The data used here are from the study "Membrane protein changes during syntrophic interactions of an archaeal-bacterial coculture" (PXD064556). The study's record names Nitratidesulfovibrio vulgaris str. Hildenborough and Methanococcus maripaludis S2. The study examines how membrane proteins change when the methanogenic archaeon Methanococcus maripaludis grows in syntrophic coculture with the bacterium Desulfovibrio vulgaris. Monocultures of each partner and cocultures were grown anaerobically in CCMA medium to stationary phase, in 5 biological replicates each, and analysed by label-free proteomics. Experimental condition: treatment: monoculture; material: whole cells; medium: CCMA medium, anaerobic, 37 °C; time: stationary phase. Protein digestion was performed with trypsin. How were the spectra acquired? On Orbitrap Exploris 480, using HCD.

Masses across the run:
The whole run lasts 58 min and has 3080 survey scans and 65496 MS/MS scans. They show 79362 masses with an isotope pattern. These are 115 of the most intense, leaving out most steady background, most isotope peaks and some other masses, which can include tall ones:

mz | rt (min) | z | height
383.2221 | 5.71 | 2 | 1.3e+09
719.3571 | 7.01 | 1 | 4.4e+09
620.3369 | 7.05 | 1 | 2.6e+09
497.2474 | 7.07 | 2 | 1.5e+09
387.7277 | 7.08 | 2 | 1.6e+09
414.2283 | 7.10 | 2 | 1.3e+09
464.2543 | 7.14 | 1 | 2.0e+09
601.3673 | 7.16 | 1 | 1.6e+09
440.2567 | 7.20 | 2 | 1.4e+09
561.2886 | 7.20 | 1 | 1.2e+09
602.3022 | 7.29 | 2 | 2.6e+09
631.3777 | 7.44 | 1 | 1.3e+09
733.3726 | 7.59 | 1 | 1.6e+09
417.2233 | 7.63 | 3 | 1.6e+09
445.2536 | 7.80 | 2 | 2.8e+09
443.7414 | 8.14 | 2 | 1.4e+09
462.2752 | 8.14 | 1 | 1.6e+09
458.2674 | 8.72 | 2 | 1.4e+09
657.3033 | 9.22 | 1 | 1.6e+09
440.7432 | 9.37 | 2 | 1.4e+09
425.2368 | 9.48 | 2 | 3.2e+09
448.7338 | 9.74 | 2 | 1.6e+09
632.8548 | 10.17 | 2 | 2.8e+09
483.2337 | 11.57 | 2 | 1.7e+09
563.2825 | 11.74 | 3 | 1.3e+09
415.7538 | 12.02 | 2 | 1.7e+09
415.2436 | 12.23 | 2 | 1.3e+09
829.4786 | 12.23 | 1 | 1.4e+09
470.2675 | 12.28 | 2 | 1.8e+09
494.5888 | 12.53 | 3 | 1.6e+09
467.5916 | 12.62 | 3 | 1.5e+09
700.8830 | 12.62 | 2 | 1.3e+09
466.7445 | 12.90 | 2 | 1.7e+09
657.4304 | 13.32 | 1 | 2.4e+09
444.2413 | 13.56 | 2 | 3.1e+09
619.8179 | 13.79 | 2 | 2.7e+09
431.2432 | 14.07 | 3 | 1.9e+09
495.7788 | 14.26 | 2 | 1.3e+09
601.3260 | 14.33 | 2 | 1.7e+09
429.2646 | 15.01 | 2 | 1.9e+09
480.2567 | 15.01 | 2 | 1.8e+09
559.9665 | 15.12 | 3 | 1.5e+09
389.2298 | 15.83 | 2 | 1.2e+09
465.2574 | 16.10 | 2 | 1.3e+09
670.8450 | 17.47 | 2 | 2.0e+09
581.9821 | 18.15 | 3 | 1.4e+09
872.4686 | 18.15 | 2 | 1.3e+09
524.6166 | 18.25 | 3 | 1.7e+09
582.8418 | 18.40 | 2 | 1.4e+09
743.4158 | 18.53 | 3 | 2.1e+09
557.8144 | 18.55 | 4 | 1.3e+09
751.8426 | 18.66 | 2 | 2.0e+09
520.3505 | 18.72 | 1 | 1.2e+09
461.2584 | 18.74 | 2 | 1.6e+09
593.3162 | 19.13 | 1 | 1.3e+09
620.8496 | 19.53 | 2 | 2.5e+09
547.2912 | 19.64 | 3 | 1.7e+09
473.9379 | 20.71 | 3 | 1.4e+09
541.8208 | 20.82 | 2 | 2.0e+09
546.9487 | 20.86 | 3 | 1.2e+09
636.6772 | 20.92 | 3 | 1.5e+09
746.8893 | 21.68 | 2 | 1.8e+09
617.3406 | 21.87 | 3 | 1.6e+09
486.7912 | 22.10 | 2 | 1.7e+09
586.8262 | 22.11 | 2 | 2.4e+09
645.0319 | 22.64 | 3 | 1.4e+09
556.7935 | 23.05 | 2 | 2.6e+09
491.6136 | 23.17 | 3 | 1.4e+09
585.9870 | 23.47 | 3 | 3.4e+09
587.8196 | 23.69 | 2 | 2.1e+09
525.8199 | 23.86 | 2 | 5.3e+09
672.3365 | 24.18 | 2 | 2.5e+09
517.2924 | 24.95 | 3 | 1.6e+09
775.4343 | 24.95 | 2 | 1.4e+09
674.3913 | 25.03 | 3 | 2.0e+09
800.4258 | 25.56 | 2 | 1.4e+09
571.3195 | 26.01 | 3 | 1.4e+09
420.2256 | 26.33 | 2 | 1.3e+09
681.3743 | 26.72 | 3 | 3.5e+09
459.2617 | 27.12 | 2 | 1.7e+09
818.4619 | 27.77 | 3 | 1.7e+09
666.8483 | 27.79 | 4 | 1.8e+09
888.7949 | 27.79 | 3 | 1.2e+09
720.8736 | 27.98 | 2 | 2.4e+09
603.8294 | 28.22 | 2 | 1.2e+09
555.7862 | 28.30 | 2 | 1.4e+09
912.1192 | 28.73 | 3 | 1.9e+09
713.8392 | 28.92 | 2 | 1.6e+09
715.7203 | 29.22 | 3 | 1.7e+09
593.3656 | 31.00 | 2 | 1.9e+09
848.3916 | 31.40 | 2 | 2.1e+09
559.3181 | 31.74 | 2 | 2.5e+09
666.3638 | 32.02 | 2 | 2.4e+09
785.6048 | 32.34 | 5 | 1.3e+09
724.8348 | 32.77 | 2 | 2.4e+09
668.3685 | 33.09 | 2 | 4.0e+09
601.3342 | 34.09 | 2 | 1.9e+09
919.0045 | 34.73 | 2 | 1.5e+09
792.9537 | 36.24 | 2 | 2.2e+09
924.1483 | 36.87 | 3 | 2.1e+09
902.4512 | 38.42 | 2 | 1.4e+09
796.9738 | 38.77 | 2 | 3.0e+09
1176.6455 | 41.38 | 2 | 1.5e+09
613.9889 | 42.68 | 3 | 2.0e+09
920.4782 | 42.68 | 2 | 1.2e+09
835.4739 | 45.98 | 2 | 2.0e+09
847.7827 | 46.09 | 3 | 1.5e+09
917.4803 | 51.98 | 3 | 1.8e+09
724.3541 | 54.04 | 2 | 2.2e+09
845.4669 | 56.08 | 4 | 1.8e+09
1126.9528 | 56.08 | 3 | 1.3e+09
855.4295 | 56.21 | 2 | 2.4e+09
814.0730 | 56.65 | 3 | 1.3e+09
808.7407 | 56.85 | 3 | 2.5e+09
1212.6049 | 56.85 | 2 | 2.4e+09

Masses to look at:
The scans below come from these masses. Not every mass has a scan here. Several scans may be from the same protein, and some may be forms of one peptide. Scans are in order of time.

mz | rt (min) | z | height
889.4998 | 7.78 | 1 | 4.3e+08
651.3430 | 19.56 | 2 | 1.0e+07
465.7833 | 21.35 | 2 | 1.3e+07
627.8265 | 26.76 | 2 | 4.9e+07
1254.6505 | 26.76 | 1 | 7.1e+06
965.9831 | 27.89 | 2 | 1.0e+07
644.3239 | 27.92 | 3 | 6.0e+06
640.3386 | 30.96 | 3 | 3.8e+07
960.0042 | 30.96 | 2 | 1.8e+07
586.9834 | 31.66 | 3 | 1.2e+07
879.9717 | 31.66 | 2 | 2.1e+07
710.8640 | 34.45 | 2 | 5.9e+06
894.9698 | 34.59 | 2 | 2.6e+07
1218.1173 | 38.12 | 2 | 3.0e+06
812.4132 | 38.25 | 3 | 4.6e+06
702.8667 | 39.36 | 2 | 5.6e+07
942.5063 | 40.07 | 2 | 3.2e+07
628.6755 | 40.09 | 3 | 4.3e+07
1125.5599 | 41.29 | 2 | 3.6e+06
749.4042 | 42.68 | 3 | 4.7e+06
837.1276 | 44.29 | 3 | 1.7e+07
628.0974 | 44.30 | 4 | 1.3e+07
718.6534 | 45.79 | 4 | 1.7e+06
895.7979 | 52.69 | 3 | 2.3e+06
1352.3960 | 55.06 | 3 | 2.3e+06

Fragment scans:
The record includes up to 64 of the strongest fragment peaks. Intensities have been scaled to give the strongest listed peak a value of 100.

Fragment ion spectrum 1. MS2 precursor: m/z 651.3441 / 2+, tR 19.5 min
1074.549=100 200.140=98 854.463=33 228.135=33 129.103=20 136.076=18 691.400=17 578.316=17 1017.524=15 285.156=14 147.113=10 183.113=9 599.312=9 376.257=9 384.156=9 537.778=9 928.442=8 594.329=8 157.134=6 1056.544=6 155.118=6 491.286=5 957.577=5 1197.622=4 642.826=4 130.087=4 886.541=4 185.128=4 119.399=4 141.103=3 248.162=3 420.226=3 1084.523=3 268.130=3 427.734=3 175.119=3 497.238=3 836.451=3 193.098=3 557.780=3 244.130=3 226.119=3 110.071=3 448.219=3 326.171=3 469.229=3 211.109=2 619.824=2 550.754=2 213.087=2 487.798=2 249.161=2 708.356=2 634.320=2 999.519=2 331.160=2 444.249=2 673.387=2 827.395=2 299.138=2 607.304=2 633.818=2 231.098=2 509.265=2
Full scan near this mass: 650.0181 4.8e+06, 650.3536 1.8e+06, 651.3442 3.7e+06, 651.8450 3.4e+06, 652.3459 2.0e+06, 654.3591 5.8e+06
Ranked matches: {"NIGYYLSDKTK": 0.99}
From: Conserved hypothetical archaeal protein (MMP1721, Q6LWI8)
Fragment annotation:
y9: 1074.549
a2: 200.140
y7: 854.463
b2: 228.135
y1-H2O: 129.103
imm(Y): 136.076
y6: 691.400
y5: 578.316
y8: 1017.524
b3: 285.156
y1: 147.113
y3: 376.257
int. GYY: 384.156
y9²⁺: 537.778
y9-H2O: 1056.544
y4: 491.286
precursor-NH3²⁺: 642.826
y1-NH3: 130.087
y2: 248.162
a4: 420.226
b3-NH3: 268.130
y7²⁺: 427.734
int. IGYY: 497.238
y7-H2O: 836.451
int. DK: 244.130
b4: 448.219
b2-NH3: 211.109
y8-H2O: 999.519
int. SDK: 331.160
int. LSDK: 444.249
y6-H2O: 673.387
y8²⁺: 509.265

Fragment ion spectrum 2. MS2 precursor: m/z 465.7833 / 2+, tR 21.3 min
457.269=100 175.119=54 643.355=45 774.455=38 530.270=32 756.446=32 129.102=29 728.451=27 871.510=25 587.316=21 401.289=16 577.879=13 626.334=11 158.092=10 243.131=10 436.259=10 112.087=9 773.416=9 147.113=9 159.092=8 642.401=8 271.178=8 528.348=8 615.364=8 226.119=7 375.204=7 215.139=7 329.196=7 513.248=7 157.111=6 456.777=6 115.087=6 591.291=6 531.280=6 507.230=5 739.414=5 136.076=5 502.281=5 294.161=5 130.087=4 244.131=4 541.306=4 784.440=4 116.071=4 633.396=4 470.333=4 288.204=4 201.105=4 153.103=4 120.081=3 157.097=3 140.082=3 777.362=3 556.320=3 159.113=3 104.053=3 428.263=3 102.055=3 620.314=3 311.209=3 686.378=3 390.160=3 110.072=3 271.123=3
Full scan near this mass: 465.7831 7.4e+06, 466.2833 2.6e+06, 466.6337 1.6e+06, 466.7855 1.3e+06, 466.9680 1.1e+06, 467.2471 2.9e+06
Ranked matches: {"RMLELIR": 0.95}
From: Conserved hypothetical archaeal protein (MMP1721, Q6LWI8)
Fragment annotation:
precursor-NH3²⁺: 457.269
y1: 175.119
b5: 643.355
y6: 774.455
b4: 530.270
b6: 756.446
a6: 728.451
y3: 401.289
b5-NH3: 626.334
y1-NH3: 158.092
imm(R-NH3): 112.087
y2-NH3: 271.178
a5: 615.364
b4-NH3: 513.248
precursor-H2O²⁺: 456.777
b6-NH3: 739.414
a4: 502.281
y2: 288.204
imm(M): 104.053
imm(E): 102.055
b2-NH3: 271.123

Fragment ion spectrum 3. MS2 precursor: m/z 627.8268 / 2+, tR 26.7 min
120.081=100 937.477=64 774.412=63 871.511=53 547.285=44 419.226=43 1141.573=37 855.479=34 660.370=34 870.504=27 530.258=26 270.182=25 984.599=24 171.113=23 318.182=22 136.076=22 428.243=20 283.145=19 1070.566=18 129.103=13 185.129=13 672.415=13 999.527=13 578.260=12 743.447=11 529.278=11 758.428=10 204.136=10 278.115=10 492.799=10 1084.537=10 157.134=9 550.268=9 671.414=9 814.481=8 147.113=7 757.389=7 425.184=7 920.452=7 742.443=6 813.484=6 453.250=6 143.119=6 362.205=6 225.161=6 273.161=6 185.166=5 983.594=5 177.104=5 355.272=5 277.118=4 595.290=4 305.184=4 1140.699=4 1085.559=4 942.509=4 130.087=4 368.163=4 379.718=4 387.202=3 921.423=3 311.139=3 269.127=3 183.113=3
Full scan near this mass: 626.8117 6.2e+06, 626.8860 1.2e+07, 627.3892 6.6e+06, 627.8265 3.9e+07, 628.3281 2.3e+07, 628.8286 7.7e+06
Ranked matches: {"LGFYNIQGGTGK": 0.99}
From: Conserved hypothetical archaeal protein (MMP1721, Q6LWI8)
Fragment annotation:
imm(F): 120.081
y9: 937.477
y8: 774.412
y6: 547.285
y5: 419.226
y11: 1141.573
y7: 660.370
y6-NH3: 530.258
b2: 171.113
b3: 318.182
imm(Y): 136.076
int. FY-CO: 283.145
y1-H2O: 129.103
b5-NH3: 578.260
y6-H2O: 529.278
y2: 204.136
int. YN: 278.115
y10: 1084.537
y1: 147.113
y8-NH3: 757.389
int. FYN: 425.184
y9-NH3: 920.452
a2: 143.119
y4: 362.205
b5: 595.290
y3: 305.184
y1-NH3: 130.087
int. GFY: 368.163
int. FY: 311.139

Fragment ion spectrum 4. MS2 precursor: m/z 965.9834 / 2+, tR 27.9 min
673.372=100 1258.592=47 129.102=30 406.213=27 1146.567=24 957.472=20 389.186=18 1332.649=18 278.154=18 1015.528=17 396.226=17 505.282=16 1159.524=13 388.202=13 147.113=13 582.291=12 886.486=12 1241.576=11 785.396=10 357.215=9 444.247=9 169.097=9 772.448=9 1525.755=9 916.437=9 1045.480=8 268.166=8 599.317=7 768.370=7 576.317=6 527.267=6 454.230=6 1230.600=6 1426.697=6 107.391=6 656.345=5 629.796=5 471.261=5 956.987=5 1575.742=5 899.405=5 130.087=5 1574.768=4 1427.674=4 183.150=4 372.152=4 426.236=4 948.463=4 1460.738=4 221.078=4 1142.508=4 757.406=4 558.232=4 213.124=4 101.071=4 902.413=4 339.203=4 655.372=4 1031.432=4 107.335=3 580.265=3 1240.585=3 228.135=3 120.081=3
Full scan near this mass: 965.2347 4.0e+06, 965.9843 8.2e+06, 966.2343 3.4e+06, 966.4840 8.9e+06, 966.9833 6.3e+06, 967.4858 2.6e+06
Ranked matches: {"KVENQWMENVPAVQMK": 0.99}
From: Conserved hypothetical archaeal protein (MMP1721, Q6LWI8)
Fragment annotation:
y6: 673.372
b10: 1258.592
y1-H2O: 129.102
y3: 406.213
y10: 1146.567
precursor-NH3²⁺: 957.472
y3-NH3: 389.186
y11: 1332.649
y2: 278.154
y9: 1015.528
int. PAVQ: 396.226
y4: 505.282
b9: 1159.524
y3-H2O: 388.202
y1: 147.113
b5-NH3: 582.291
y8: 886.486
b10-NH3: 1241.576
b6: 785.396
b3: 357.215
int. PA: 169.097
y7: 772.448
b13: 1525.755
b7: 916.437
b8: 1045.480
int. VPA: 268.166
b5: 599.317
b6-NH3: 768.370
y5: 576.317
int. PAVQM: 527.267
b4-NH3: 454.230
a10: 1230.600
y6-NH3: 656.345
b10²⁺: 629.796
b4: 471.261
b7-NH3: 899.405
y1-NH3: 130.087
int. ENQ: 372.152
a6: 757.406
int. ENQW: 558.232
imm(Q): 101.071
b3-H2O: 339.203
b9²⁺: 580.265
b10-H2O: 1240.585
int. VQ: 228.135

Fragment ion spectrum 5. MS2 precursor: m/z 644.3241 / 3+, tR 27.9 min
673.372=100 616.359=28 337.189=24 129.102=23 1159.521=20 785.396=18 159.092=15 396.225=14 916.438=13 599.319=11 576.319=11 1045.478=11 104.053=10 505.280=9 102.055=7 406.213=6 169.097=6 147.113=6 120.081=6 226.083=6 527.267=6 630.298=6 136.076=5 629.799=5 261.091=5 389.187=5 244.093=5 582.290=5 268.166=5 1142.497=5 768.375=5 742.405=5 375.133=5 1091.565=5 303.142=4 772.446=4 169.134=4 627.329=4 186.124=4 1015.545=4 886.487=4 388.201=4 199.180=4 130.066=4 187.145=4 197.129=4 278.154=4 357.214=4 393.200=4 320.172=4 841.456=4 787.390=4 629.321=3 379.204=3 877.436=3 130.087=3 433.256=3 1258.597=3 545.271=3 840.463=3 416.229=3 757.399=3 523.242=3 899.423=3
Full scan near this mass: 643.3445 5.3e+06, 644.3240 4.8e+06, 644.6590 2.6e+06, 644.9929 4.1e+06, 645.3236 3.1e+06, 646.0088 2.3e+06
The same neutral mass as scan 4, at another charge and at about the same time. The peaks in common include scan 4's y1, y2, y3, y4, y5, y6, y7 and y8.
Ranked matches: {"KVENQWMENVPAVQMK": 0.99}
From: Conserved hypothetical archaeal protein (MMP1721, Q6LWI8)
Fragment annotation:
y6: 673.372
y6²⁺: 337.189
y1-H2O: 129.102
b9: 1159.521
b6: 785.396
imm(W): 159.092
int. PAVQ: 396.225
b7: 916.438
b5: 599.319
y5: 576.319
b8: 1045.478
imm(M): 104.053
y4: 505.280
imm(E): 102.055
y3: 406.213
int. PA: 169.097
y1: 147.113
int. EN-H2O: 226.083
int. PAVQM: 527.267
b10²⁺ 13C: 630.298
b10²⁺: 629.799
int. ME: 261.091
y3-NH3: 389.187
int. EN: 244.093
b5-NH3: 582.290
int. VPA: 268.166
b9-NH3: 1142.497
b6-NH3: 768.375
int. MEN: 375.133
y7: 772.446
int. VP-CO: 169.134
y8: 886.487
y3-H2O: 388.201
int. VP: 197.129
y2: 278.154
b3: 357.214
b6²⁺: 393.200
y1-NH3: 130.087
b10: 1258.597
a6: 757.399
b8²⁺: 523.242

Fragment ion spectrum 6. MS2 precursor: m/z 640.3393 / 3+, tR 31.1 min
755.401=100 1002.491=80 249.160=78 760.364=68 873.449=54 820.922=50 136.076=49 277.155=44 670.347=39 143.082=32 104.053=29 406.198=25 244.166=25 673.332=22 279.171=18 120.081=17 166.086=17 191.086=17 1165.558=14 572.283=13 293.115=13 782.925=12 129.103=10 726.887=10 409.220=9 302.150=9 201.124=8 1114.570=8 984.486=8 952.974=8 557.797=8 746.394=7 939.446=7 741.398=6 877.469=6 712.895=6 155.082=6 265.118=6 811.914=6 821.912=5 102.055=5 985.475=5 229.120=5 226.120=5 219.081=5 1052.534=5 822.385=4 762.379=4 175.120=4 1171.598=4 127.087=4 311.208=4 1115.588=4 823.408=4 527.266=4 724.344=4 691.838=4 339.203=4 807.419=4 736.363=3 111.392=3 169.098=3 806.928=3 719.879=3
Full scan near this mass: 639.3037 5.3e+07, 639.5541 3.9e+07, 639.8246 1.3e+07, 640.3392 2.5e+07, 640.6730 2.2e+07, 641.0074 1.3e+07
Ranked matches: {"KEEKKEEAAAPAGLGMLF": 0.90}
From: Large ribosomal subunit protein uL10 (rpl10, Q6M0L1)
Fragment annotation:
b15²⁺: 755.401
b16²⁺: 820.922
b13²⁺: 670.347
imm(M): 104.053
y2: 279.171
imm(F): 120.081
y1: 166.086
b14²⁺: 726.887
b10: 1114.570
b10²⁺: 557.797
b15-H2O²⁺: 746.394
b17²⁺: 877.469
b16-H2O²⁺: 811.914
imm(E): 102.055
int. PAG: 226.120
int. PAGLGM: 527.266
int. PAGL: 339.203
Further peaks fit a co-eluting peptide: LYELSTYSFR, 2+, precursor 639.83. Ions: y1 175.120, b2 277.155, b3 406.198, y3 409.220, y4 572.283, y5 673.332, y6 760.364, y7 873.449, y8 1002.491, y9 1165.558

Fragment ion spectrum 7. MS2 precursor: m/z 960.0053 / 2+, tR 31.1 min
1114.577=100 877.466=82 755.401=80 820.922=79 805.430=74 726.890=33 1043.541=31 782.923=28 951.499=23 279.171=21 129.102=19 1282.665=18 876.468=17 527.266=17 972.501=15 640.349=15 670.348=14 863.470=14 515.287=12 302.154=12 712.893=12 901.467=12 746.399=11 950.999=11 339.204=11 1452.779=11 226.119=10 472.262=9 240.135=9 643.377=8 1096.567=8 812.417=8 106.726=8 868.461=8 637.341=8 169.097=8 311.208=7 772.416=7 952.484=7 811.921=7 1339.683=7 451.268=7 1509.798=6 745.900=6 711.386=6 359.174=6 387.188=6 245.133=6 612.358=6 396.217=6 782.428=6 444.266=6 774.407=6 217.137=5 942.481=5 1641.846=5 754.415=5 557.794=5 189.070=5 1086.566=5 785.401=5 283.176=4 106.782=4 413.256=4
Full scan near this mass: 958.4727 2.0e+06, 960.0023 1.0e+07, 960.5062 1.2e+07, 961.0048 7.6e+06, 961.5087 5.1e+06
Same neutral mass as scan 6, at another charge and at about the same time. The peaks in common include that scan's b10, b10²⁺, b13²⁺, b14²⁺, b15²⁺, b16²⁺, b17²⁺ and y2.
Ranked matches: {"KEEKKEEAAAPAGLGMLF": 0.99}
From: Large ribosomal subunit protein uL10 (rpl10, Q6M0L1)
Fragment annotation:
b10: 1114.577
b17²⁺: 877.466
b15²⁺: 755.401
b16²⁺: 820.922
y8: 805.430
b14²⁺: 726.890
b9: 1043.541
precursor-NH3²⁺: 951.499
y2: 279.171
b12: 1282.665
y9: 876.468
int. PAGLGM: 527.266
b8: 972.501
b13²⁺: 670.348
b4: 515.287
int. LGM: 302.154
b7: 901.467
b15-H2O²⁺: 746.399
precursor-H2O²⁺: 950.999
int. PAGL: 339.204
b14: 1452.779
int. PAG: 226.119
b2-H2O: 240.135
b5: 643.377
b10-H2O: 1096.567
b16-NH3²⁺: 812.417
b17-H2O²⁺: 868.461
y6: 637.341
int. AP: 169.097
b6: 772.416
b16-H2O²⁺: 811.921
b13: 1339.683
b15: 1509.798
int. GLGM: 359.174
b3: 387.188
int. ML: 245.133
int. ML-CO: 217.137
b6-H2O: 754.415
b10²⁺: 557.794
int. GM: 189.070

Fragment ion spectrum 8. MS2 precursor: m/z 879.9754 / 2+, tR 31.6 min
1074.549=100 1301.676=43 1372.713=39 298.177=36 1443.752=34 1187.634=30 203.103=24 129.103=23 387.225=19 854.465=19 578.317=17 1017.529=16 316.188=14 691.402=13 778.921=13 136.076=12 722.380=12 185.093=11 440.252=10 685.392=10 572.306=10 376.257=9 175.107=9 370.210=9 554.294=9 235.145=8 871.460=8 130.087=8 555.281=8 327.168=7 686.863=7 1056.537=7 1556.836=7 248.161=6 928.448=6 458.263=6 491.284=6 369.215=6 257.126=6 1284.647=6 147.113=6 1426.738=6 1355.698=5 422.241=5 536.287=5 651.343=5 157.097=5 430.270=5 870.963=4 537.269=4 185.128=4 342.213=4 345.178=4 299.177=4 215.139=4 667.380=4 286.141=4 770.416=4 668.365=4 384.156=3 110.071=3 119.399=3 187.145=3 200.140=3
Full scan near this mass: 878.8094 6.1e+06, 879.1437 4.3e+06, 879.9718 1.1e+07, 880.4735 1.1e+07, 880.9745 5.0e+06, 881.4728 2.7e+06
Compared with scan 1, the neutral mass is about 457.26 Da heavier. Recurring here: that scan's y2, y3, y4, y5, y6, y7, y8 and y9. Shifted by that mass: that scan's b2 to 685.392 (b7 here).
Ranked matches: {"TTIAANIGYYLSDKTK": 0.99}
From: Conserved hypothetical archaeal protein (MMP1721, Q6LWI8)
Fragment annotation:
y9: 1074.549
y11: 1301.676
y12: 1372.713
b3-H2O: 298.177
y13: 1443.752
y10: 1187.634
b2: 203.103
y1-H2O: 129.103
b4: 387.225
y7: 854.465
y5: 578.317
y8: 1017.529
b3: 316.188
y6: 691.402
y14²⁺: 778.921
imm(Y): 136.076
y13²⁺: 722.380
b2-H2O: 185.093
b5-H2O: 440.252
b7: 685.392
b6: 572.306
y3: 376.257
a2: 175.107
int. IAAN: 370.210
b6-H2O: 554.294
precursor-NH3²⁺: 871.460
y1-NH3: 130.087
b6-NH3: 555.281
int. DKT-H2O: 327.168
y12²⁺: 686.863
y9-H2O: 1056.537
y14: 1556.836
y2: 248.161
b5: 458.263
y4: 491.284
b4-H2O: 369.215
int. AAN: 257.126
y11-NH3: 1284.647
y1: 147.113
y13-NH3: 1426.738
y12-NH3: 1355.698
y11²⁺: 651.343
a5: 430.270
precursor-H2O²⁺: 870.963
int. IA: 185.128
int. DKT: 345.178
int. TI: 215.139
b7-H2O: 667.380
y14-NH3²⁺: 770.416
b7-NH3: 668.365
int. GYY: 384.156
int. TI-CO: 187.145

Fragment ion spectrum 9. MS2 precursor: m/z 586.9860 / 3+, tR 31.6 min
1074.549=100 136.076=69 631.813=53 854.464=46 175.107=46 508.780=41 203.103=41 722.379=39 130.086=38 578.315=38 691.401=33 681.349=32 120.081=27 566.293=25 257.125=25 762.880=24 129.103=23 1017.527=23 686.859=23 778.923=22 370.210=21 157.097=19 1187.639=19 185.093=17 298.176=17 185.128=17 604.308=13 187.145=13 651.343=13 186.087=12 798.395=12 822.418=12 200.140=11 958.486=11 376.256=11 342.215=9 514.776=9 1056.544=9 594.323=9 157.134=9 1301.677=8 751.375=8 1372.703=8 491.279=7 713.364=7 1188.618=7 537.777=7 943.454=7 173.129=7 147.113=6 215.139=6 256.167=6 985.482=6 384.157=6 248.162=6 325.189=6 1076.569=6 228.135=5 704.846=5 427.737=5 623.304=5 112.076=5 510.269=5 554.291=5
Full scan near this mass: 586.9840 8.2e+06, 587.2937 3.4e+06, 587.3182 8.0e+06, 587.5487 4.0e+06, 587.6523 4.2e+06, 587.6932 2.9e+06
The same neutral mass as scan 8, at another charge and at about the same time. Shared peaks include that scan's y9, y10, y11, y11²⁺, y12, y12²⁺, y13²⁺ and y14²⁺.
Ranked matches: {"TTIAANIGYYLSDKTK": 0.99}
From: Conserved hypothetical archaeal protein (MMP1721, Q6LWI8)
Fragment annotation:
y9: 1074.549
imm(Y): 136.076
y7: 854.464
a2: 175.107
b2: 203.103
y13²⁺: 722.379
y1-NH3: 130.086
y5: 578.315
y6: 691.401
int. AAN: 257.125
y1-H2O: 129.103
y8: 1017.527
y12²⁺: 686.859
y14²⁺: 778.923
int. IAAN: 370.210
y10: 1187.639
b2-H2O: 185.093
b3-H2O: 298.176
int. IA: 185.128
int. TI-CO: 187.145
y11²⁺: 651.343
int. AN: 186.087
b15-NH3²⁺: 798.395
int. NI-CO: 200.140
y3: 376.256
y9-H2O: 1056.544
y10²⁺: 594.323
int. IA-CO: 157.134
y11: 1301.677
y12: 1372.703
y4: 491.279
y9²⁺: 537.777
y1: 147.113
int. TI: 215.139
int. IAA: 256.167
int. GYY: 384.157
y2: 248.162
int. NI: 228.135
y7²⁺: 427.737
b6-H2O: 554.291

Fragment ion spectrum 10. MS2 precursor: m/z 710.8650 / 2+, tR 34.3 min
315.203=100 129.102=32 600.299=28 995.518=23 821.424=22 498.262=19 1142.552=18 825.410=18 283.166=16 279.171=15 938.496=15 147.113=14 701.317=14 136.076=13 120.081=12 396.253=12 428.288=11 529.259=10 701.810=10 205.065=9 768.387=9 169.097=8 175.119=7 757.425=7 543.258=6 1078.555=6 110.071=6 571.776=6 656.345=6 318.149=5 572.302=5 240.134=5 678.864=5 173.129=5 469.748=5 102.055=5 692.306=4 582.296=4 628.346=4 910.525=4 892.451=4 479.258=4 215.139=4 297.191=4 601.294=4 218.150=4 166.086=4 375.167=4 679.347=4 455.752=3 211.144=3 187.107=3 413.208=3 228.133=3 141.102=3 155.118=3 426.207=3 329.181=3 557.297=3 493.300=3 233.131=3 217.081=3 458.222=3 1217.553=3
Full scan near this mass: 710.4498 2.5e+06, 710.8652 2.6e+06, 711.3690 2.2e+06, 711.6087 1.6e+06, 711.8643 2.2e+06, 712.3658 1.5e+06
Compared with scan 6, the neutral mass is about 498.28 Da lighter. Shared peaks include scan 6's y1 and y2. Shifted by that mass, divided by the ion's charge: that scan's b16²⁺ to 571.776 (b12²⁺ here).
Ranked matches: {"KEEAAAPAGLGM(+15.99)LF": 0.98}
From: Large ribosomal subunit protein uL10 (rpl10, Q6M0L1)
Fragment annotation:
b6: 600.299
b11: 995.518
y8: 821.424
b11²⁺: 498.262
b12: 1142.552
b9: 825.410
y2: 279.171
b10: 938.496
imm(F): 120.081
b5: 529.259
b8: 768.387
y8-CH4SO: 757.425
int. PAGLGM(+15.99): 543.258
b12-CH4SO: 1078.555
b12²⁺: 571.776
int. LGM(+15.99): 318.149
a6: 572.302
b2-H2O: 240.134
precursor-CH4SO²⁺: 678.864
b10²⁺: 469.748
imm(E): 102.055
b6-H2O: 582.296
y9: 892.451
y1: 166.086
int. GLGM(+15.99): 375.167
b7-H2O: 679.347
b9²⁺: 413.208
int. GLG: 228.133
y3: 426.207
b4: 458.222

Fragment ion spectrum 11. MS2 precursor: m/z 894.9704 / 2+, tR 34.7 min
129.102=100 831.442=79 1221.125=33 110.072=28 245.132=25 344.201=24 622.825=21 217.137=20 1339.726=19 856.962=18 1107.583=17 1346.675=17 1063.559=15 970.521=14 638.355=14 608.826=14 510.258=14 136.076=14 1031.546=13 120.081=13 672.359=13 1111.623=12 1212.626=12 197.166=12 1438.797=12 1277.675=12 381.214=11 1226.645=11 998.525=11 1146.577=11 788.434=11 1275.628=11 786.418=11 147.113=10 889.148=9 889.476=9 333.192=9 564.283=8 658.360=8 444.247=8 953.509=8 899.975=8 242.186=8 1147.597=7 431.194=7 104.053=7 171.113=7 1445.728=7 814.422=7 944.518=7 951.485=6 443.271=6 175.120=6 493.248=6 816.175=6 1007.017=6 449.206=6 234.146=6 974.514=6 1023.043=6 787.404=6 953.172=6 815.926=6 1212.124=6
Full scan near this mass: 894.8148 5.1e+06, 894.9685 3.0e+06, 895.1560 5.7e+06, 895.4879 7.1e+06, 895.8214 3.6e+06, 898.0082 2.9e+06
Ranked matches: {"MIVVAEDSIPGIANTMK": 0.99}
From: Conserved hypothetical archaeal protein (MMP1721, Q6LWI8)
Fragment annotation:
y1-H2O: 129.102
y8: 831.442
b2: 245.132
b3: 344.201
a2: 217.137
y13: 1346.675
y10: 1031.546
y11: 1146.577
y12: 1275.628
y1: 147.113
y5: 564.283
imm(M): 104.053
y14: 1445.728
y8-NH3: 814.422
y9: 944.518
b4: 443.271
y4: 493.248
Further peaks fit a co-eluting peptide: KISDILNADHHVIDINFVKEFSK, 3+, precursor 894.82. Ions: y2 234.146, b2 242.186, y3 381.214, b4 444.247, y4 510.258, y5 638.355, b9 970.521, b10 1107.583, y9 1111.623, y10 1226.645, y11 1339.726, y12 1438.797

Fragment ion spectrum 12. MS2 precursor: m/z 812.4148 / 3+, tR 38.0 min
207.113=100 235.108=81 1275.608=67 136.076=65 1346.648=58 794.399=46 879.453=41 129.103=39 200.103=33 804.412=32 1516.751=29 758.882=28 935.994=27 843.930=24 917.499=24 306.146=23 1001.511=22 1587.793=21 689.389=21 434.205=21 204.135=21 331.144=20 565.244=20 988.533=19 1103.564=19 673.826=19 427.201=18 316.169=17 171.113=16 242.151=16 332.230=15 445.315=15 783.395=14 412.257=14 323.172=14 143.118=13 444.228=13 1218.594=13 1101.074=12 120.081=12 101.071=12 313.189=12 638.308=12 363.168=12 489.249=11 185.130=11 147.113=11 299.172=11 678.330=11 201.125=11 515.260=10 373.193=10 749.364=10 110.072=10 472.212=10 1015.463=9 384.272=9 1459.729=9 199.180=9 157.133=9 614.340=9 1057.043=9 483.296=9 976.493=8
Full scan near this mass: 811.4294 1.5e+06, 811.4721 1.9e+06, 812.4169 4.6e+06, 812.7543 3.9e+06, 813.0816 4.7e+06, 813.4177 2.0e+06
Ranked matches: {"AYAQMIAVAGLAGDDALDEDLKGK": 0.99}
From: Large ribosomal subunit protein uL10 (rpl10, Q6M0L1)
Fragment annotation:
a2: 207.113
b2: 235.108
y12: 1275.608
imm(Y): 136.076
y13: 1346.648
y16²⁺: 794.399
y18²⁺: 879.453
y1-H2O: 129.103
int. AQ: 200.103
y7: 804.412
y15: 1516.751
y15²⁺: 758.882
y19²⁺: 935.994
y17²⁺: 843.930
y8: 917.499
b3: 306.146
y20²⁺: 1001.511
y16: 1587.793
y6: 689.389
b4: 434.205
y2: 204.135
int. AQM: 331.144
b5: 565.244
y9: 988.533
y10: 1103.564
y13²⁺: 673.826
int. MIA: 316.169
int. AV: 171.113
int. AVA: 242.151
y3: 332.230
y4: 445.315
int. AV-CO: 143.118
int. AQMI: 444.228
y11: 1218.594
imm(Q): 101.071
int. AGLA: 313.189
y12²⁺: 638.308
int. YAQ: 363.168
int. IA: 185.130
y1: 147.113
int. AVAG: 299.172
b6: 678.330
int. QMI: 373.193
b7: 749.364
y14: 1459.729
int. IA-CO: 157.133
b10: 976.493

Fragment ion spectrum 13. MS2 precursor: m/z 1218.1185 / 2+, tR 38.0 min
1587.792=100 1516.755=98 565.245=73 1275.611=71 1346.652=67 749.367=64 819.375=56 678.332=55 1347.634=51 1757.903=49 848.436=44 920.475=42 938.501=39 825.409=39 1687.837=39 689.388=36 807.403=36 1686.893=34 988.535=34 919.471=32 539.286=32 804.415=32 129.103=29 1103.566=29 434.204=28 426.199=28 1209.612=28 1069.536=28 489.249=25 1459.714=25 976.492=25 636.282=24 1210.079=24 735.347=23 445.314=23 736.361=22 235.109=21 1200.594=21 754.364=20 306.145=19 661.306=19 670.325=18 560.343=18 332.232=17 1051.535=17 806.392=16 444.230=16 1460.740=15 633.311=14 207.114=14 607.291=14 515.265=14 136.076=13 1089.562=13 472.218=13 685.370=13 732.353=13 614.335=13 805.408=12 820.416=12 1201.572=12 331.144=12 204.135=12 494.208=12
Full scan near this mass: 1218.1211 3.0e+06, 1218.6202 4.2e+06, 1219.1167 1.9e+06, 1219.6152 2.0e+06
Same neutral mass as scan 12, in a different charge state and at about the same time. Recurring here: scan 12's y7, y9, y10, y12, y13, y14, y15 and y16.
Ranked matches: {"AYAQMIAVAGLAGDDALDEDLKGK": 0.99}
From: Large ribosomal subunit protein uL10 (rpl10, Q6M0L1)
Fragment annotation:
y16: 1587.792
y15: 1516.755
b5: 565.245
y12: 1275.611
y13: 1346.652
b7: 749.367
b6: 678.332
y18: 1757.903
b8: 848.436
y6: 689.388
y9: 988.535
b9: 919.471
y7: 804.415
y1-H2O: 129.103
y10: 1103.566
b4: 434.204
precursor-NH3²⁺: 1209.612
y14: 1459.714
b10: 976.492
y4: 445.314
b2: 235.109
b3: 306.145
b6-NH3: 661.306
y5: 560.343
y3: 332.232
int. AQMI: 444.230
a2: 207.114
imm(Y): 136.076
y11-NH3: 1201.572
int. AQM: 331.144
y2: 204.135
int. YAQM: 494.208

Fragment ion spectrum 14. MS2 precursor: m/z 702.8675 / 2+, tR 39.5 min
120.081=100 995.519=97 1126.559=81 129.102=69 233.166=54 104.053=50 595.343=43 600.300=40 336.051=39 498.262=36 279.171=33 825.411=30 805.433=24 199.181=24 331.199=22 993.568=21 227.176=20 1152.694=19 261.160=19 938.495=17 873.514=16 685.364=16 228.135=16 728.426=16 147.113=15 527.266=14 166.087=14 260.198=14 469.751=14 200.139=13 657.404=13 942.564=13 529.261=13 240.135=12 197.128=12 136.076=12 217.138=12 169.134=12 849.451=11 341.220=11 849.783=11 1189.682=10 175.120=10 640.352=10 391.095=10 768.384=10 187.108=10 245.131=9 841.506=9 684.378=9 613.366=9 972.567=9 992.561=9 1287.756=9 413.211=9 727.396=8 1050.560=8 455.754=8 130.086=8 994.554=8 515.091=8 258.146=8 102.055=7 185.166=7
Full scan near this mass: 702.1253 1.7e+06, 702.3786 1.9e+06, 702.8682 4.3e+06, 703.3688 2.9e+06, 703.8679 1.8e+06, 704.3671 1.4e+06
Relative to scan 10, the neutral mass is about 16.00 Da lighter. Shared peaks include scan 10's b9, b9²⁺, b10, b10²⁺, b11, b11²⁺, y1 and y2. Shifted by that mass: that scan's b12 to 1126.559, y8 to 805.433.
Ranked matches: {"KEEAAAPAGLGMLF": 0.99}
From: Large ribosomal subunit protein uL10 (rpl10, Q6M0L1)
Fragment annotation:
imm(F): 120.081
b11: 995.519
b12: 1126.559
imm(M): 104.053
b6: 600.300
b11²⁺: 498.262
y2: 279.171
b9: 825.411
y8: 805.433
y2-H2O: 261.160
b10: 938.495
int. GLG: 228.135
int. PAGLGM: 527.266
y1: 166.087
b10²⁺: 469.751
b5: 529.261
b2-H2O: 240.135
int. ML-CO: 217.138
b8: 768.384
int. ML: 245.131
b9²⁺: 413.211
b2: 258.146
imm(E): 102.055

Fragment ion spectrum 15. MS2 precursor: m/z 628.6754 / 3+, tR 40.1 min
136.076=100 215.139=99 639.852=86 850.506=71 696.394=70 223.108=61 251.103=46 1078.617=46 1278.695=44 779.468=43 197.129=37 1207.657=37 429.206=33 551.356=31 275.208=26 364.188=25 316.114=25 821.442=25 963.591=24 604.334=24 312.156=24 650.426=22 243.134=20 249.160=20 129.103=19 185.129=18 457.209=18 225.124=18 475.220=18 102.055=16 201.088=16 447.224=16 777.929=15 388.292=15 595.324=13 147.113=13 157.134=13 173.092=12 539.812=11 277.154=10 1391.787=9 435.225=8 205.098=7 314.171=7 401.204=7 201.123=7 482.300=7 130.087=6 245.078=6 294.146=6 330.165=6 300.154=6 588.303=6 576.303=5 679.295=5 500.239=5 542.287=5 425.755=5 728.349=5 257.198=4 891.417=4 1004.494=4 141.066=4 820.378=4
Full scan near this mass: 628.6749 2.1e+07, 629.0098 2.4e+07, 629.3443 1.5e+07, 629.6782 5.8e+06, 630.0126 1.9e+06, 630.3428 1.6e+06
Ranked matches: {"ELSYLAEDLAEVYIKK": 0.99}
From: Conserved hypothetical archaeal protein (MMP1721, Q6LWI8)
Fragment annotation:
imm(Y): 136.076
a2: 215.139
y11²⁺: 639.852
y7: 850.506
y12²⁺: 696.394
int. SY-CO: 223.108
int. SY: 251.103
y9: 1078.617
y11: 1278.695
y6: 779.468
y10: 1207.657
y4: 551.356
y2: 275.208
int. LSY: 364.188
int. AED: 316.114
y14²⁺: 821.442
y8: 963.591
y10²⁺: 604.334
b3-H2O: 312.156
y5: 650.426
b2: 243.134
int. YL-CO: 249.160
y1-H2O: 129.103
int. LA: 185.129
b2-H2O: 225.124
b4-H2O: 475.220
a1: 102.055
int. AE: 201.088
y13²⁺: 777.929
y3: 388.292
y10-H2O²⁺: 595.324
y1: 147.113
int. LA-CO: 157.134
int. AE-CO: 173.092
y9²⁺: 539.812
int. YL: 277.154
y12: 1391.787
int. SYLA: 435.225
int. LAE: 314.171
int. LS: 201.123
y8²⁺: 482.300
y1-NH3: 130.087
int. ED: 245.078
b3: 330.165
int. DLA: 300.154
b5-H2O: 588.303
y7²⁺: 425.755
y2-H2O: 257.198

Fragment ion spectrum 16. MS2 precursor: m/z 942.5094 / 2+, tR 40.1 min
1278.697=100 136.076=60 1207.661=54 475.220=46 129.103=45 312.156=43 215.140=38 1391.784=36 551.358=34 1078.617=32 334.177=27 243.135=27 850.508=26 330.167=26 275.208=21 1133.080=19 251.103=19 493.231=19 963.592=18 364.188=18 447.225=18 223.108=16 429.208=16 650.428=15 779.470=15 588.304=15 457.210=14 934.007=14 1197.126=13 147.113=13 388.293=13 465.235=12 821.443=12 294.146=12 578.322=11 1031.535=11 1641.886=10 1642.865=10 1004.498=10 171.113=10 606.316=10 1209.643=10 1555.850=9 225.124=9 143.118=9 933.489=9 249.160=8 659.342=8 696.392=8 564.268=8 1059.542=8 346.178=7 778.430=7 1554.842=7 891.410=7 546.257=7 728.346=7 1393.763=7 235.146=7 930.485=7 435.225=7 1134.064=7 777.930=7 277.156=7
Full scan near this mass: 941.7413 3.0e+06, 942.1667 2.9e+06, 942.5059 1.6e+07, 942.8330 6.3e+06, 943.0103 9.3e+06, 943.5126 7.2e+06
The same neutral mass as scan 15, at another charge and at about the same time. Recurring here: scan 15's y8, y9, y10, y11, y12, y12²⁺, y13²⁺ and y14²⁺.
Ranked matches: {"ELSYLAEDLAEVYIKK": 0.99}
From: Conserved hypothetical archaeal protein (MMP1721, Q6LWI8)
Fragment annotation:
y11: 1278.697
imm(Y): 136.076
y10: 1207.661
b4-H2O: 475.220
y1-H2O: 129.103
b3-H2O: 312.156
a2: 215.140
y12: 1391.784
y4: 551.358
y9: 1078.617
b2: 243.135
y7: 850.508
b3: 330.167
y2: 275.208
int. SY: 251.103
b4: 493.231
y8: 963.592
int. LSY: 364.188
int. SY-CO: 223.108
y5: 650.428
y6: 779.470
b5-H2O: 588.304
y1: 147.113
y3: 388.293
a4: 465.235
y14²⁺: 821.443
a5: 578.322
y14: 1641.886
b5: 606.316
y13 13C: 1555.850
b2-H2O: 225.124
int. YL-CO: 249.160
b6-H2O: 659.342
y12²⁺: 696.392
int. LSY-H2O: 346.178
y13²⁺ 13C: 778.430
y13: 1554.842
int. SYLA: 435.225
y13²⁺: 777.930
int. YL: 277.156

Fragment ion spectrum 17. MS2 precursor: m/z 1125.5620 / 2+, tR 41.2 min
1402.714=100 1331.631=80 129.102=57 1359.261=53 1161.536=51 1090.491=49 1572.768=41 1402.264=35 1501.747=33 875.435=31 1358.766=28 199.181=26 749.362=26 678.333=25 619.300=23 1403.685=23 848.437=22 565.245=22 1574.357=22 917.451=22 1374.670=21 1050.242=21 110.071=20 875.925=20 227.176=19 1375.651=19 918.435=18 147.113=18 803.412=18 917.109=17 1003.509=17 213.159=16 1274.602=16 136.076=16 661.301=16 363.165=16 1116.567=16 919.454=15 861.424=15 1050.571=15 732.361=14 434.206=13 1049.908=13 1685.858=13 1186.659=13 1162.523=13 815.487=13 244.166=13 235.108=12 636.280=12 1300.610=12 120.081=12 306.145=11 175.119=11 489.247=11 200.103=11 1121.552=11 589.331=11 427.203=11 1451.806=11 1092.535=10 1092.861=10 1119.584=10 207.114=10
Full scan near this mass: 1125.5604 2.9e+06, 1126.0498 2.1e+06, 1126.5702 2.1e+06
Against scan 13, the neutral mass is about 185.11 Da lighter. Shared peaks include scan 13's b2, b3, b4, b5, b6, b7, b8 and b9. Shifted by that mass: that scan's y3 to 147.113 (y1 here), y7 to 619.300 (y5 here), y9 to 803.412 (y7 here), y10 to 918.435 (y8 here), y12 to 1090.491 (y10 here).
Ranked matches: {"AYAQMIAVAGLAGDDALDEDLK": 0.99}
From: Large ribosomal subunit protein uL10 (rpl10, Q6M0L1)
Fragment annotation:
y13: 1331.631
y1-H2O: 129.102
y11: 1161.536
y10: 1090.491
y16: 1572.768
y15: 1501.747
b7: 749.362
b6: 678.333
y5: 619.300
b8: 848.437
b5: 565.245
y8: 918.435
y1: 147.113
y7: 803.412
y12: 1274.602
imm(Y): 136.076
b6-NH3: 661.301
int. YAQ: 363.165
precursor-H2O²⁺: 1116.567
b9: 919.454
b4: 434.206
y17: 1685.858
b2: 235.108
b3: 306.145
int. AQ: 200.103
a2: 207.114

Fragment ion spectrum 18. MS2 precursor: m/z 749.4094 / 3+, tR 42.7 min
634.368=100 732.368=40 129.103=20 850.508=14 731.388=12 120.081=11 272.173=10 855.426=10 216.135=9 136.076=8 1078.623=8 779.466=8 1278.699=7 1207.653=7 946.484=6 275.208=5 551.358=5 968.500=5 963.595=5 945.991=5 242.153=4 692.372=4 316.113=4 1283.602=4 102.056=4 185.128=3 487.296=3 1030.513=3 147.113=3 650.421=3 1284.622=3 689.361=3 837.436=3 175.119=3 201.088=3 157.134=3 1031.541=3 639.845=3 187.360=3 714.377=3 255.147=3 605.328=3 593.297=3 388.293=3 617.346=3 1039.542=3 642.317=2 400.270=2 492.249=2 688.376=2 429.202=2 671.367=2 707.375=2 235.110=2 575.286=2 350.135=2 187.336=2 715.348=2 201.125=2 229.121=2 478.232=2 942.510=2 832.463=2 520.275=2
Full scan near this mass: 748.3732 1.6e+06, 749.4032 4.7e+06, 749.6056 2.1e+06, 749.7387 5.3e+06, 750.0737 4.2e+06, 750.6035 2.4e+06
Relative to scan 15, this peptide measures about 362.20 Da heavier. Shared peaks include that scan's y5, y6, y7, y8, y9, y10, y11 and y11²⁺. Moved by the same mass: scan 15's b2 to 605.328 (b5 here), b3 to 692.372 (b6 here).
Ranked matches: {"FSKELSYLAEDLAEVYIKK": 0.99}
From: Conserved hypothetical archaeal protein (MMP1721, Q6LWI8)
Fragment annotation:
y1-H2O: 129.103
y7: 850.508
imm(F): 120.081
b7: 855.426
imm(Y): 136.076
y9: 1078.623
y6: 779.466
y11: 1278.699
y10: 1207.653
y2: 275.208
y4: 551.358
b8: 968.500
y8: 963.595
b6: 692.372
int. AED: 316.113
b11: 1283.602
imm(E): 102.056
y1: 147.113
y5: 650.421
y11²⁺: 639.845
b5: 605.328
y3: 388.293
b9: 1039.542
b11²⁺: 642.317
b4: 492.249
int. LAED: 429.202
y17³⁺: 671.367
b2: 235.110
y16²⁺: 942.510
b9²⁺: 520.275

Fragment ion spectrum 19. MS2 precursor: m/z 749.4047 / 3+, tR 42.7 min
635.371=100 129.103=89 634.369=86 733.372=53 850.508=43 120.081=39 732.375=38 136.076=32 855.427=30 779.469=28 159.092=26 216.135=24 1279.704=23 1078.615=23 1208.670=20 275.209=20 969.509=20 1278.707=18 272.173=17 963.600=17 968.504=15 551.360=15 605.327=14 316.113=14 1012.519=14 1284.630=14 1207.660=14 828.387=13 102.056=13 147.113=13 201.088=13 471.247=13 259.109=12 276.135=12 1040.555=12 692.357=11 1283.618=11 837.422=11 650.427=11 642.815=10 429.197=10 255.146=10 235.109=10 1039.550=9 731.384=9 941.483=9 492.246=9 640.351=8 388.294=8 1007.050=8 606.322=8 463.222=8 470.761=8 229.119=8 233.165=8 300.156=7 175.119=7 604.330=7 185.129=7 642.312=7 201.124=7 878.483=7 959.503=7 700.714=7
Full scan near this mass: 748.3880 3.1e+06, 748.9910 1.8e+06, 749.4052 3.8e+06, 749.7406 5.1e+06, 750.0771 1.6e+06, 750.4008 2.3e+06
Same precursor as scan 18 and at about the same time. The peaks in common include scan 18's y4, y5, y6, y7, y8, y9, y10 and y11.
Ranked matches: {"FSKELSYLAEDLAEVYIKK": 0.99}
From: Conserved hypothetical archaeal protein (MMP1721, Q6LWI8)
Fragment annotation:
y1-H2O: 129.103
y7: 850.508
imm(F): 120.081
imm(Y): 136.076
b7: 855.427
y6: 779.469
y11 13C: 1279.704
y9: 1078.615
y10 13C: 1208.670
y2: 275.209
y11: 1278.707
y8: 963.600
b8: 968.504
y4: 551.360
b5: 605.327
int. AED: 316.113
b11 13C: 1284.630
y10: 1207.660
imm(E): 102.056
y1: 147.113
b9 13C: 1040.555
b6: 692.357
b11: 1283.618
b7-H2O: 837.422
y5: 650.427
b11²⁺ 13C: 642.815
int. LAED: 429.197
b2: 235.109
b9: 1039.550
b4: 492.246
y3: 388.294
int. AEVY: 463.222
int. DLA: 300.156
y10²⁺: 604.330
b11²⁺: 642.312

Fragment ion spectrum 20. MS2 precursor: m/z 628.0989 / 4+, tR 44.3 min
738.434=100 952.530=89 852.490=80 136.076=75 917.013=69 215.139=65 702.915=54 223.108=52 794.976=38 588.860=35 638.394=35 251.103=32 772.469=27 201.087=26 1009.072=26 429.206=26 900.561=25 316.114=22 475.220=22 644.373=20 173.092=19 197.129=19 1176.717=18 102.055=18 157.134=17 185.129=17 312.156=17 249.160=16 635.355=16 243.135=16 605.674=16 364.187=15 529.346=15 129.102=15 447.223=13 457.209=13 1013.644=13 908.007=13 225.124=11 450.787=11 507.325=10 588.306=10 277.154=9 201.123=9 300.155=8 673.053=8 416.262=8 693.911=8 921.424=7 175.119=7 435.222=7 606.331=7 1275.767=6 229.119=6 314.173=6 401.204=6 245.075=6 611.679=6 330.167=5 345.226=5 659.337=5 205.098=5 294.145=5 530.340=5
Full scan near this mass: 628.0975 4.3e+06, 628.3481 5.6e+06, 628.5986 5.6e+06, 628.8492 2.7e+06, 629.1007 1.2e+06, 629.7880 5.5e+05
Against scan 15, the neutral mass is about 625.36 Da heavier. The peaks in common include scan 15's b2 and b3. Shifted by that mass, divided by the ion's charge: that scan's y1 to 772.469 (y7 here), y2 to 900.561 (y8 here), y3 to 1013.644 (y9 here), y4 to 1176.717 (y10 here), y7²⁺ to 738.434 (y13²⁺ here).
Ranked matches: {"ELSYLAEDLAEVYIKKDLAAVR": 0.99}
From: Conserved hypothetical archaeal protein (MMP1721, Q6LWI8)
Fragment annotation:
y13²⁺: 738.434
y17²⁺: 952.530
y15²⁺: 852.490
imm(Y): 136.076
y16²⁺: 917.013
a2: 215.139
y12²⁺: 702.915
int. SY-CO: 223.108
y14²⁺: 794.976
y10²⁺: 588.860
y11²⁺: 638.394
int. SY: 251.103
y7: 772.469
int. AE: 201.087
y18²⁺: 1009.072
y8: 900.561
int. AED: 316.114
b4-H2O: 475.220
y6: 644.373
int. AE-CO: 173.092
y10: 1176.717
a1: 102.055
int. LA-CO: 157.134
int. LA: 185.129
b3-H2O: 312.156
int. YL-CO: 249.160
y17³⁺: 635.355
b2: 243.135
int. LSY: 364.187
y5: 529.346
y9: 1013.644
y16-H2O²⁺: 908.007
b2-H2O: 225.124
y8²⁺: 450.787
y9²⁺: 507.325
b5-H2O: 588.306
int. YL: 277.154
int. LS: 201.123
int. DLA: 300.155
y18³⁺: 673.053
y4: 416.262
y12-H2O²⁺: 693.911
b8: 921.424
y1: 175.119
int. SYLA: 435.222
int. DL: 229.119
int. LAE: 314.173
int. ED: 245.075
y16³⁺: 611.679
b3: 330.167
y3: 345.226
b6-H2O: 659.337

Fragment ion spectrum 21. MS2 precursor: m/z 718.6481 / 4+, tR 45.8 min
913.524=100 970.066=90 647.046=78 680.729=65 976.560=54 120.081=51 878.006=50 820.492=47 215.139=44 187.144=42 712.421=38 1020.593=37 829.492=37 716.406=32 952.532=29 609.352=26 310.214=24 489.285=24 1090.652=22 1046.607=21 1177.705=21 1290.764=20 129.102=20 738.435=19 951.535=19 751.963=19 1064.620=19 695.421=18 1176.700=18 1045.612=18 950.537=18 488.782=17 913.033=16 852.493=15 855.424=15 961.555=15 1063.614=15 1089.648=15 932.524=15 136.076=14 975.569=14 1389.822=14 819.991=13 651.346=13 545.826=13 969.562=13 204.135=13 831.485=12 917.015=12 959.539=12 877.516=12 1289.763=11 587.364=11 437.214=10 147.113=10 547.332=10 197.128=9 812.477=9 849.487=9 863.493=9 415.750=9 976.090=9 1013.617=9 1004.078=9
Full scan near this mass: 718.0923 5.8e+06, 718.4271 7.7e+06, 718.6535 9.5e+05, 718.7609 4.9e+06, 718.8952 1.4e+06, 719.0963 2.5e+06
Against scan 20, this peptide measures about 362.20 Da heavier. Recurring here: that scan's y13²⁺, y15²⁺, y16²⁺ and y17²⁺.
Ranked matches: {"FSKELSYLAEDLAEVYIKKDLAAVR": 0.90}
From: Conserved hypothetical archaeal protein (MMP1721, Q6LWI8)
Fragment annotation:
imm(F): 120.081
y17²⁺: 952.532
y13²⁺: 738.435
y15²⁺: 852.493
b7: 855.424
imm(Y): 136.076
y16²⁺: 917.015
Further peaks fit a co-eluting peptide: LTIADHLVSLLFIERLNGK, 3+, precursor 718.09. Ions: y1 147.113, y2 204.135, b2 215.139, y5 587.364, b6 651.346, y6 716.406, y7 829.492, b9 950.537, y8 976.560, b10 1063.614, y9 1089.648, b11 1176.700, y11 1289.763

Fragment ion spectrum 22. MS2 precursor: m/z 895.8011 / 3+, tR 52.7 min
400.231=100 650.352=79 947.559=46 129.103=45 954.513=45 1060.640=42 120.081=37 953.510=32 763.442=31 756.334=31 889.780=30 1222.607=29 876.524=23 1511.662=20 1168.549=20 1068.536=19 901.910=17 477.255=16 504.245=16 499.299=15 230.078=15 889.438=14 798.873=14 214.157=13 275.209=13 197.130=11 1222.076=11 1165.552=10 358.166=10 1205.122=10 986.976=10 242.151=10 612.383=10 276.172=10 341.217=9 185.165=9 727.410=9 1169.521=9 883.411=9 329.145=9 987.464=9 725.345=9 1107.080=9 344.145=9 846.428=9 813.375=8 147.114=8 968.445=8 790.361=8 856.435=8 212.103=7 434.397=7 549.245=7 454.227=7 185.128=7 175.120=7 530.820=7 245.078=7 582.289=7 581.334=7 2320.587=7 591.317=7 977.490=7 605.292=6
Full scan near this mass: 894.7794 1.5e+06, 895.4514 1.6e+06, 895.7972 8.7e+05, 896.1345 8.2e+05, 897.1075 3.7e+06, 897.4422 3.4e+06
Ranked matches: {"FKDTVDFDEALDDIIAILPYDKK isolated at M+1": 0.99}
From: Conserved hypothetical archaeal protein (MMP1721, Q6LWI8)
Fragment annotation:
y5: 650.352
y8: 947.559
y1-H2O: 129.103
y9: 1060.640
imm(F): 120.081
y6: 763.442
b13²⁺: 756.334
precursor-NH3³⁺: 889.780
y7: 876.524
b13: 1511.662
int. PYDK: 504.245
y2: 275.209
y21²⁺: 1205.122
b2: 276.172
int. LDD: 344.145
y1: 147.114
b8: 968.445
b9²⁺: 549.245
y9²⁺: 530.820
b5: 591.317

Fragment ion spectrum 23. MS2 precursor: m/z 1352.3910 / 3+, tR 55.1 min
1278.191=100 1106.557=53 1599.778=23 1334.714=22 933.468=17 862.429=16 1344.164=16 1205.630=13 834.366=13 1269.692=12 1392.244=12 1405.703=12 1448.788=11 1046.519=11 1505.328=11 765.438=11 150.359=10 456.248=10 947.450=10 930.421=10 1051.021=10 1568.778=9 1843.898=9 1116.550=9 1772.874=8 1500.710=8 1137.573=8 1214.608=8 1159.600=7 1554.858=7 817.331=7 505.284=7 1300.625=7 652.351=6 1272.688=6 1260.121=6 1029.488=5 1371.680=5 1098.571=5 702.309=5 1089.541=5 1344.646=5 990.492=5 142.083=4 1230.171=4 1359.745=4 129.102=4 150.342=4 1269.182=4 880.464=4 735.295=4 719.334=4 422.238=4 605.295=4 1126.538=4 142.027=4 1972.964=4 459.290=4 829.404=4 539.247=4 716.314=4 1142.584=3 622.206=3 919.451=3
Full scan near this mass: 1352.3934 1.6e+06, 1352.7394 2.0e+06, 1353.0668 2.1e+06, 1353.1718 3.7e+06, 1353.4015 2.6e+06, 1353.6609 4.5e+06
Ranked matches: {"VLNDNYDIVLLDLPPNITEGNLLFSSLNLEEKVVNK": 0.90}
From: Conserved hypothetical archaeal protein (MMP1721, Q6LWI8)
Fragment annotation:
y23²⁺: 1278.191
y24²⁺: 1334.714
b7: 834.366
y23-NH3²⁺: 1269.692
y25²⁺: 1392.244
y26²⁺: 1448.788
b9: 1046.519
y27²⁺: 1505.328
b8: 947.450
b8-NH3: 930.421
b10: 1159.600
y28²⁺: 1554.858
b7-NH3: 817.331
b11: 1272.688
b9-NH3: 1029.488
b6-NH3: 702.309
y12: 1359.745
y1-H2O: 129.102
y23-H2O²⁺: 1269.182
b6: 719.334
int. LPPN: 422.238
y4: 459.290
b5-NH3: 539.247
b10-NH3: 1142.584
a8: 919.451
Further peaks fit a co-eluting peptide: SVSSIMKEAGFYAEVPEDLFNLMK, 2+, precursor 1353.17. Ions: y4 505.284, b6 605.295, y5 652.351, y6 765.438, b8 862.429, y7 880.464, b9 933.468, b10 990.492, y9 1106.557, y10 1205.630, b12 1300.625, y12 1405.703, b14 1500.710, b15 1599.778, y16 1843.898

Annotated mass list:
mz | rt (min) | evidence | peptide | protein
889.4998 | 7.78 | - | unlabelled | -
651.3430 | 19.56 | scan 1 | NIGYYLSDKTK | Conserved hypothetical archaeal protein (Q6LWI8)
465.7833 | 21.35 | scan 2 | RMLELIR | Conserved hypothetical archaeal protein (Q6LWI8)
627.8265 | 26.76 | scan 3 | LGFYNIQGGTGK | Conserved hypothetical archaeal protein (Q6LWI8)
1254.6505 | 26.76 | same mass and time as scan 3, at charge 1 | LGFYNIQGGTGK | Conserved hypothetical archaeal protein (Q6LWI8)
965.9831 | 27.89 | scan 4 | KVENQWMENVPAVQMK | Conserved hypothetical archaeal protein (Q6LWI8)
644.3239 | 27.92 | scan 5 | KVENQWMENVPAVQMK | Conserved hypothetical archaeal protein (Q6LWI8)
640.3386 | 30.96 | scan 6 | KEEKKEEAAAPAGLGMLF | rpl10
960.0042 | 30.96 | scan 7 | KEEKKEEAAAPAGLGMLF | rpl10
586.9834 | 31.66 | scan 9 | TTIAANIGYYLSDKTK | Conserved hypothetical archaeal protein (Q6LWI8)
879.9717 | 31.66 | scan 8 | TTIAANIGYYLSDKTK | Conserved hypothetical archaeal protein (Q6LWI8)
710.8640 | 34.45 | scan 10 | KEEAAAPAGLGM(+15.99)LF | rpl10
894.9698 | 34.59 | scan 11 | MIVVAEDSIPGIANTMK | Conserved hypothetical archaeal protein (Q6LWI8)
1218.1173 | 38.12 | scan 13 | AYAQMIAVAGLAGDDALDEDLKGK | rpl10
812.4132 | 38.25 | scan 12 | AYAQMIAVAGLAGDDALDEDLKGK | rpl10
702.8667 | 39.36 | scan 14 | KEEAAAPAGLGMLF | rpl10
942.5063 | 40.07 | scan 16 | ELSYLAEDLAEVYIKK | Conserved hypothetical archaeal protein (Q6LWI8)
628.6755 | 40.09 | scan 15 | ELSYLAEDLAEVYIKK | Conserved hypothetical archaeal protein (Q6LWI8)
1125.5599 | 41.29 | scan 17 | AYAQMIAVAGLAGDDALDEDLK | rpl10
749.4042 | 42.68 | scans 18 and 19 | FSKELSYLAEDLAEVYIKK | Conserved hypothetical archaeal protein (Q6LWI8)
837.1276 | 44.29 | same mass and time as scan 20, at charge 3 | ELSYLAEDLAEVYIKKDLAAVR | Conserved hypothetical archaeal protein (Q6LWI8)
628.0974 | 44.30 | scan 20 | ELSYLAEDLAEVYIKKDLAAVR | Conserved hypothetical archaeal protein (Q6LWI8)
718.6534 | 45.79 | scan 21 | FSKELSYLAEDLAEVYIKKDLAAVR | Conserved hypothetical archaeal protein (Q6LWI8)
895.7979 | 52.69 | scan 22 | FKDTVDFDEALDDIIAILPYDKK isolated at M+1 | Conserved hypothetical archaeal protein (Q6LWI8)
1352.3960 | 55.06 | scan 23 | VLNDNYDIVLLDLPPNITEGNLLFSSLNLEEKVVNK | Conserved hypothetical archaeal protein (Q6LWI8)

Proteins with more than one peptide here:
- Scans 1, 2, 3, 4, 5, 8, 9, 11, 15, 16, 18, 19, 20, 21, 22 and 23: 12 peptides of Conserved hypothetical archaeal protein (MMP1721, Q6LWI8). These scans cover residues 3-30, 96-155, 175-212 and 215-239 of its 262 residues.
- Scans 6, 7, 10, 12, 13, 14 and 17: 4 peptides of Large ribosomal subunit protein uL10 (rpl10, Q6M0L1). These scans cover residues 277-300 and 318-335 of its 335 residues.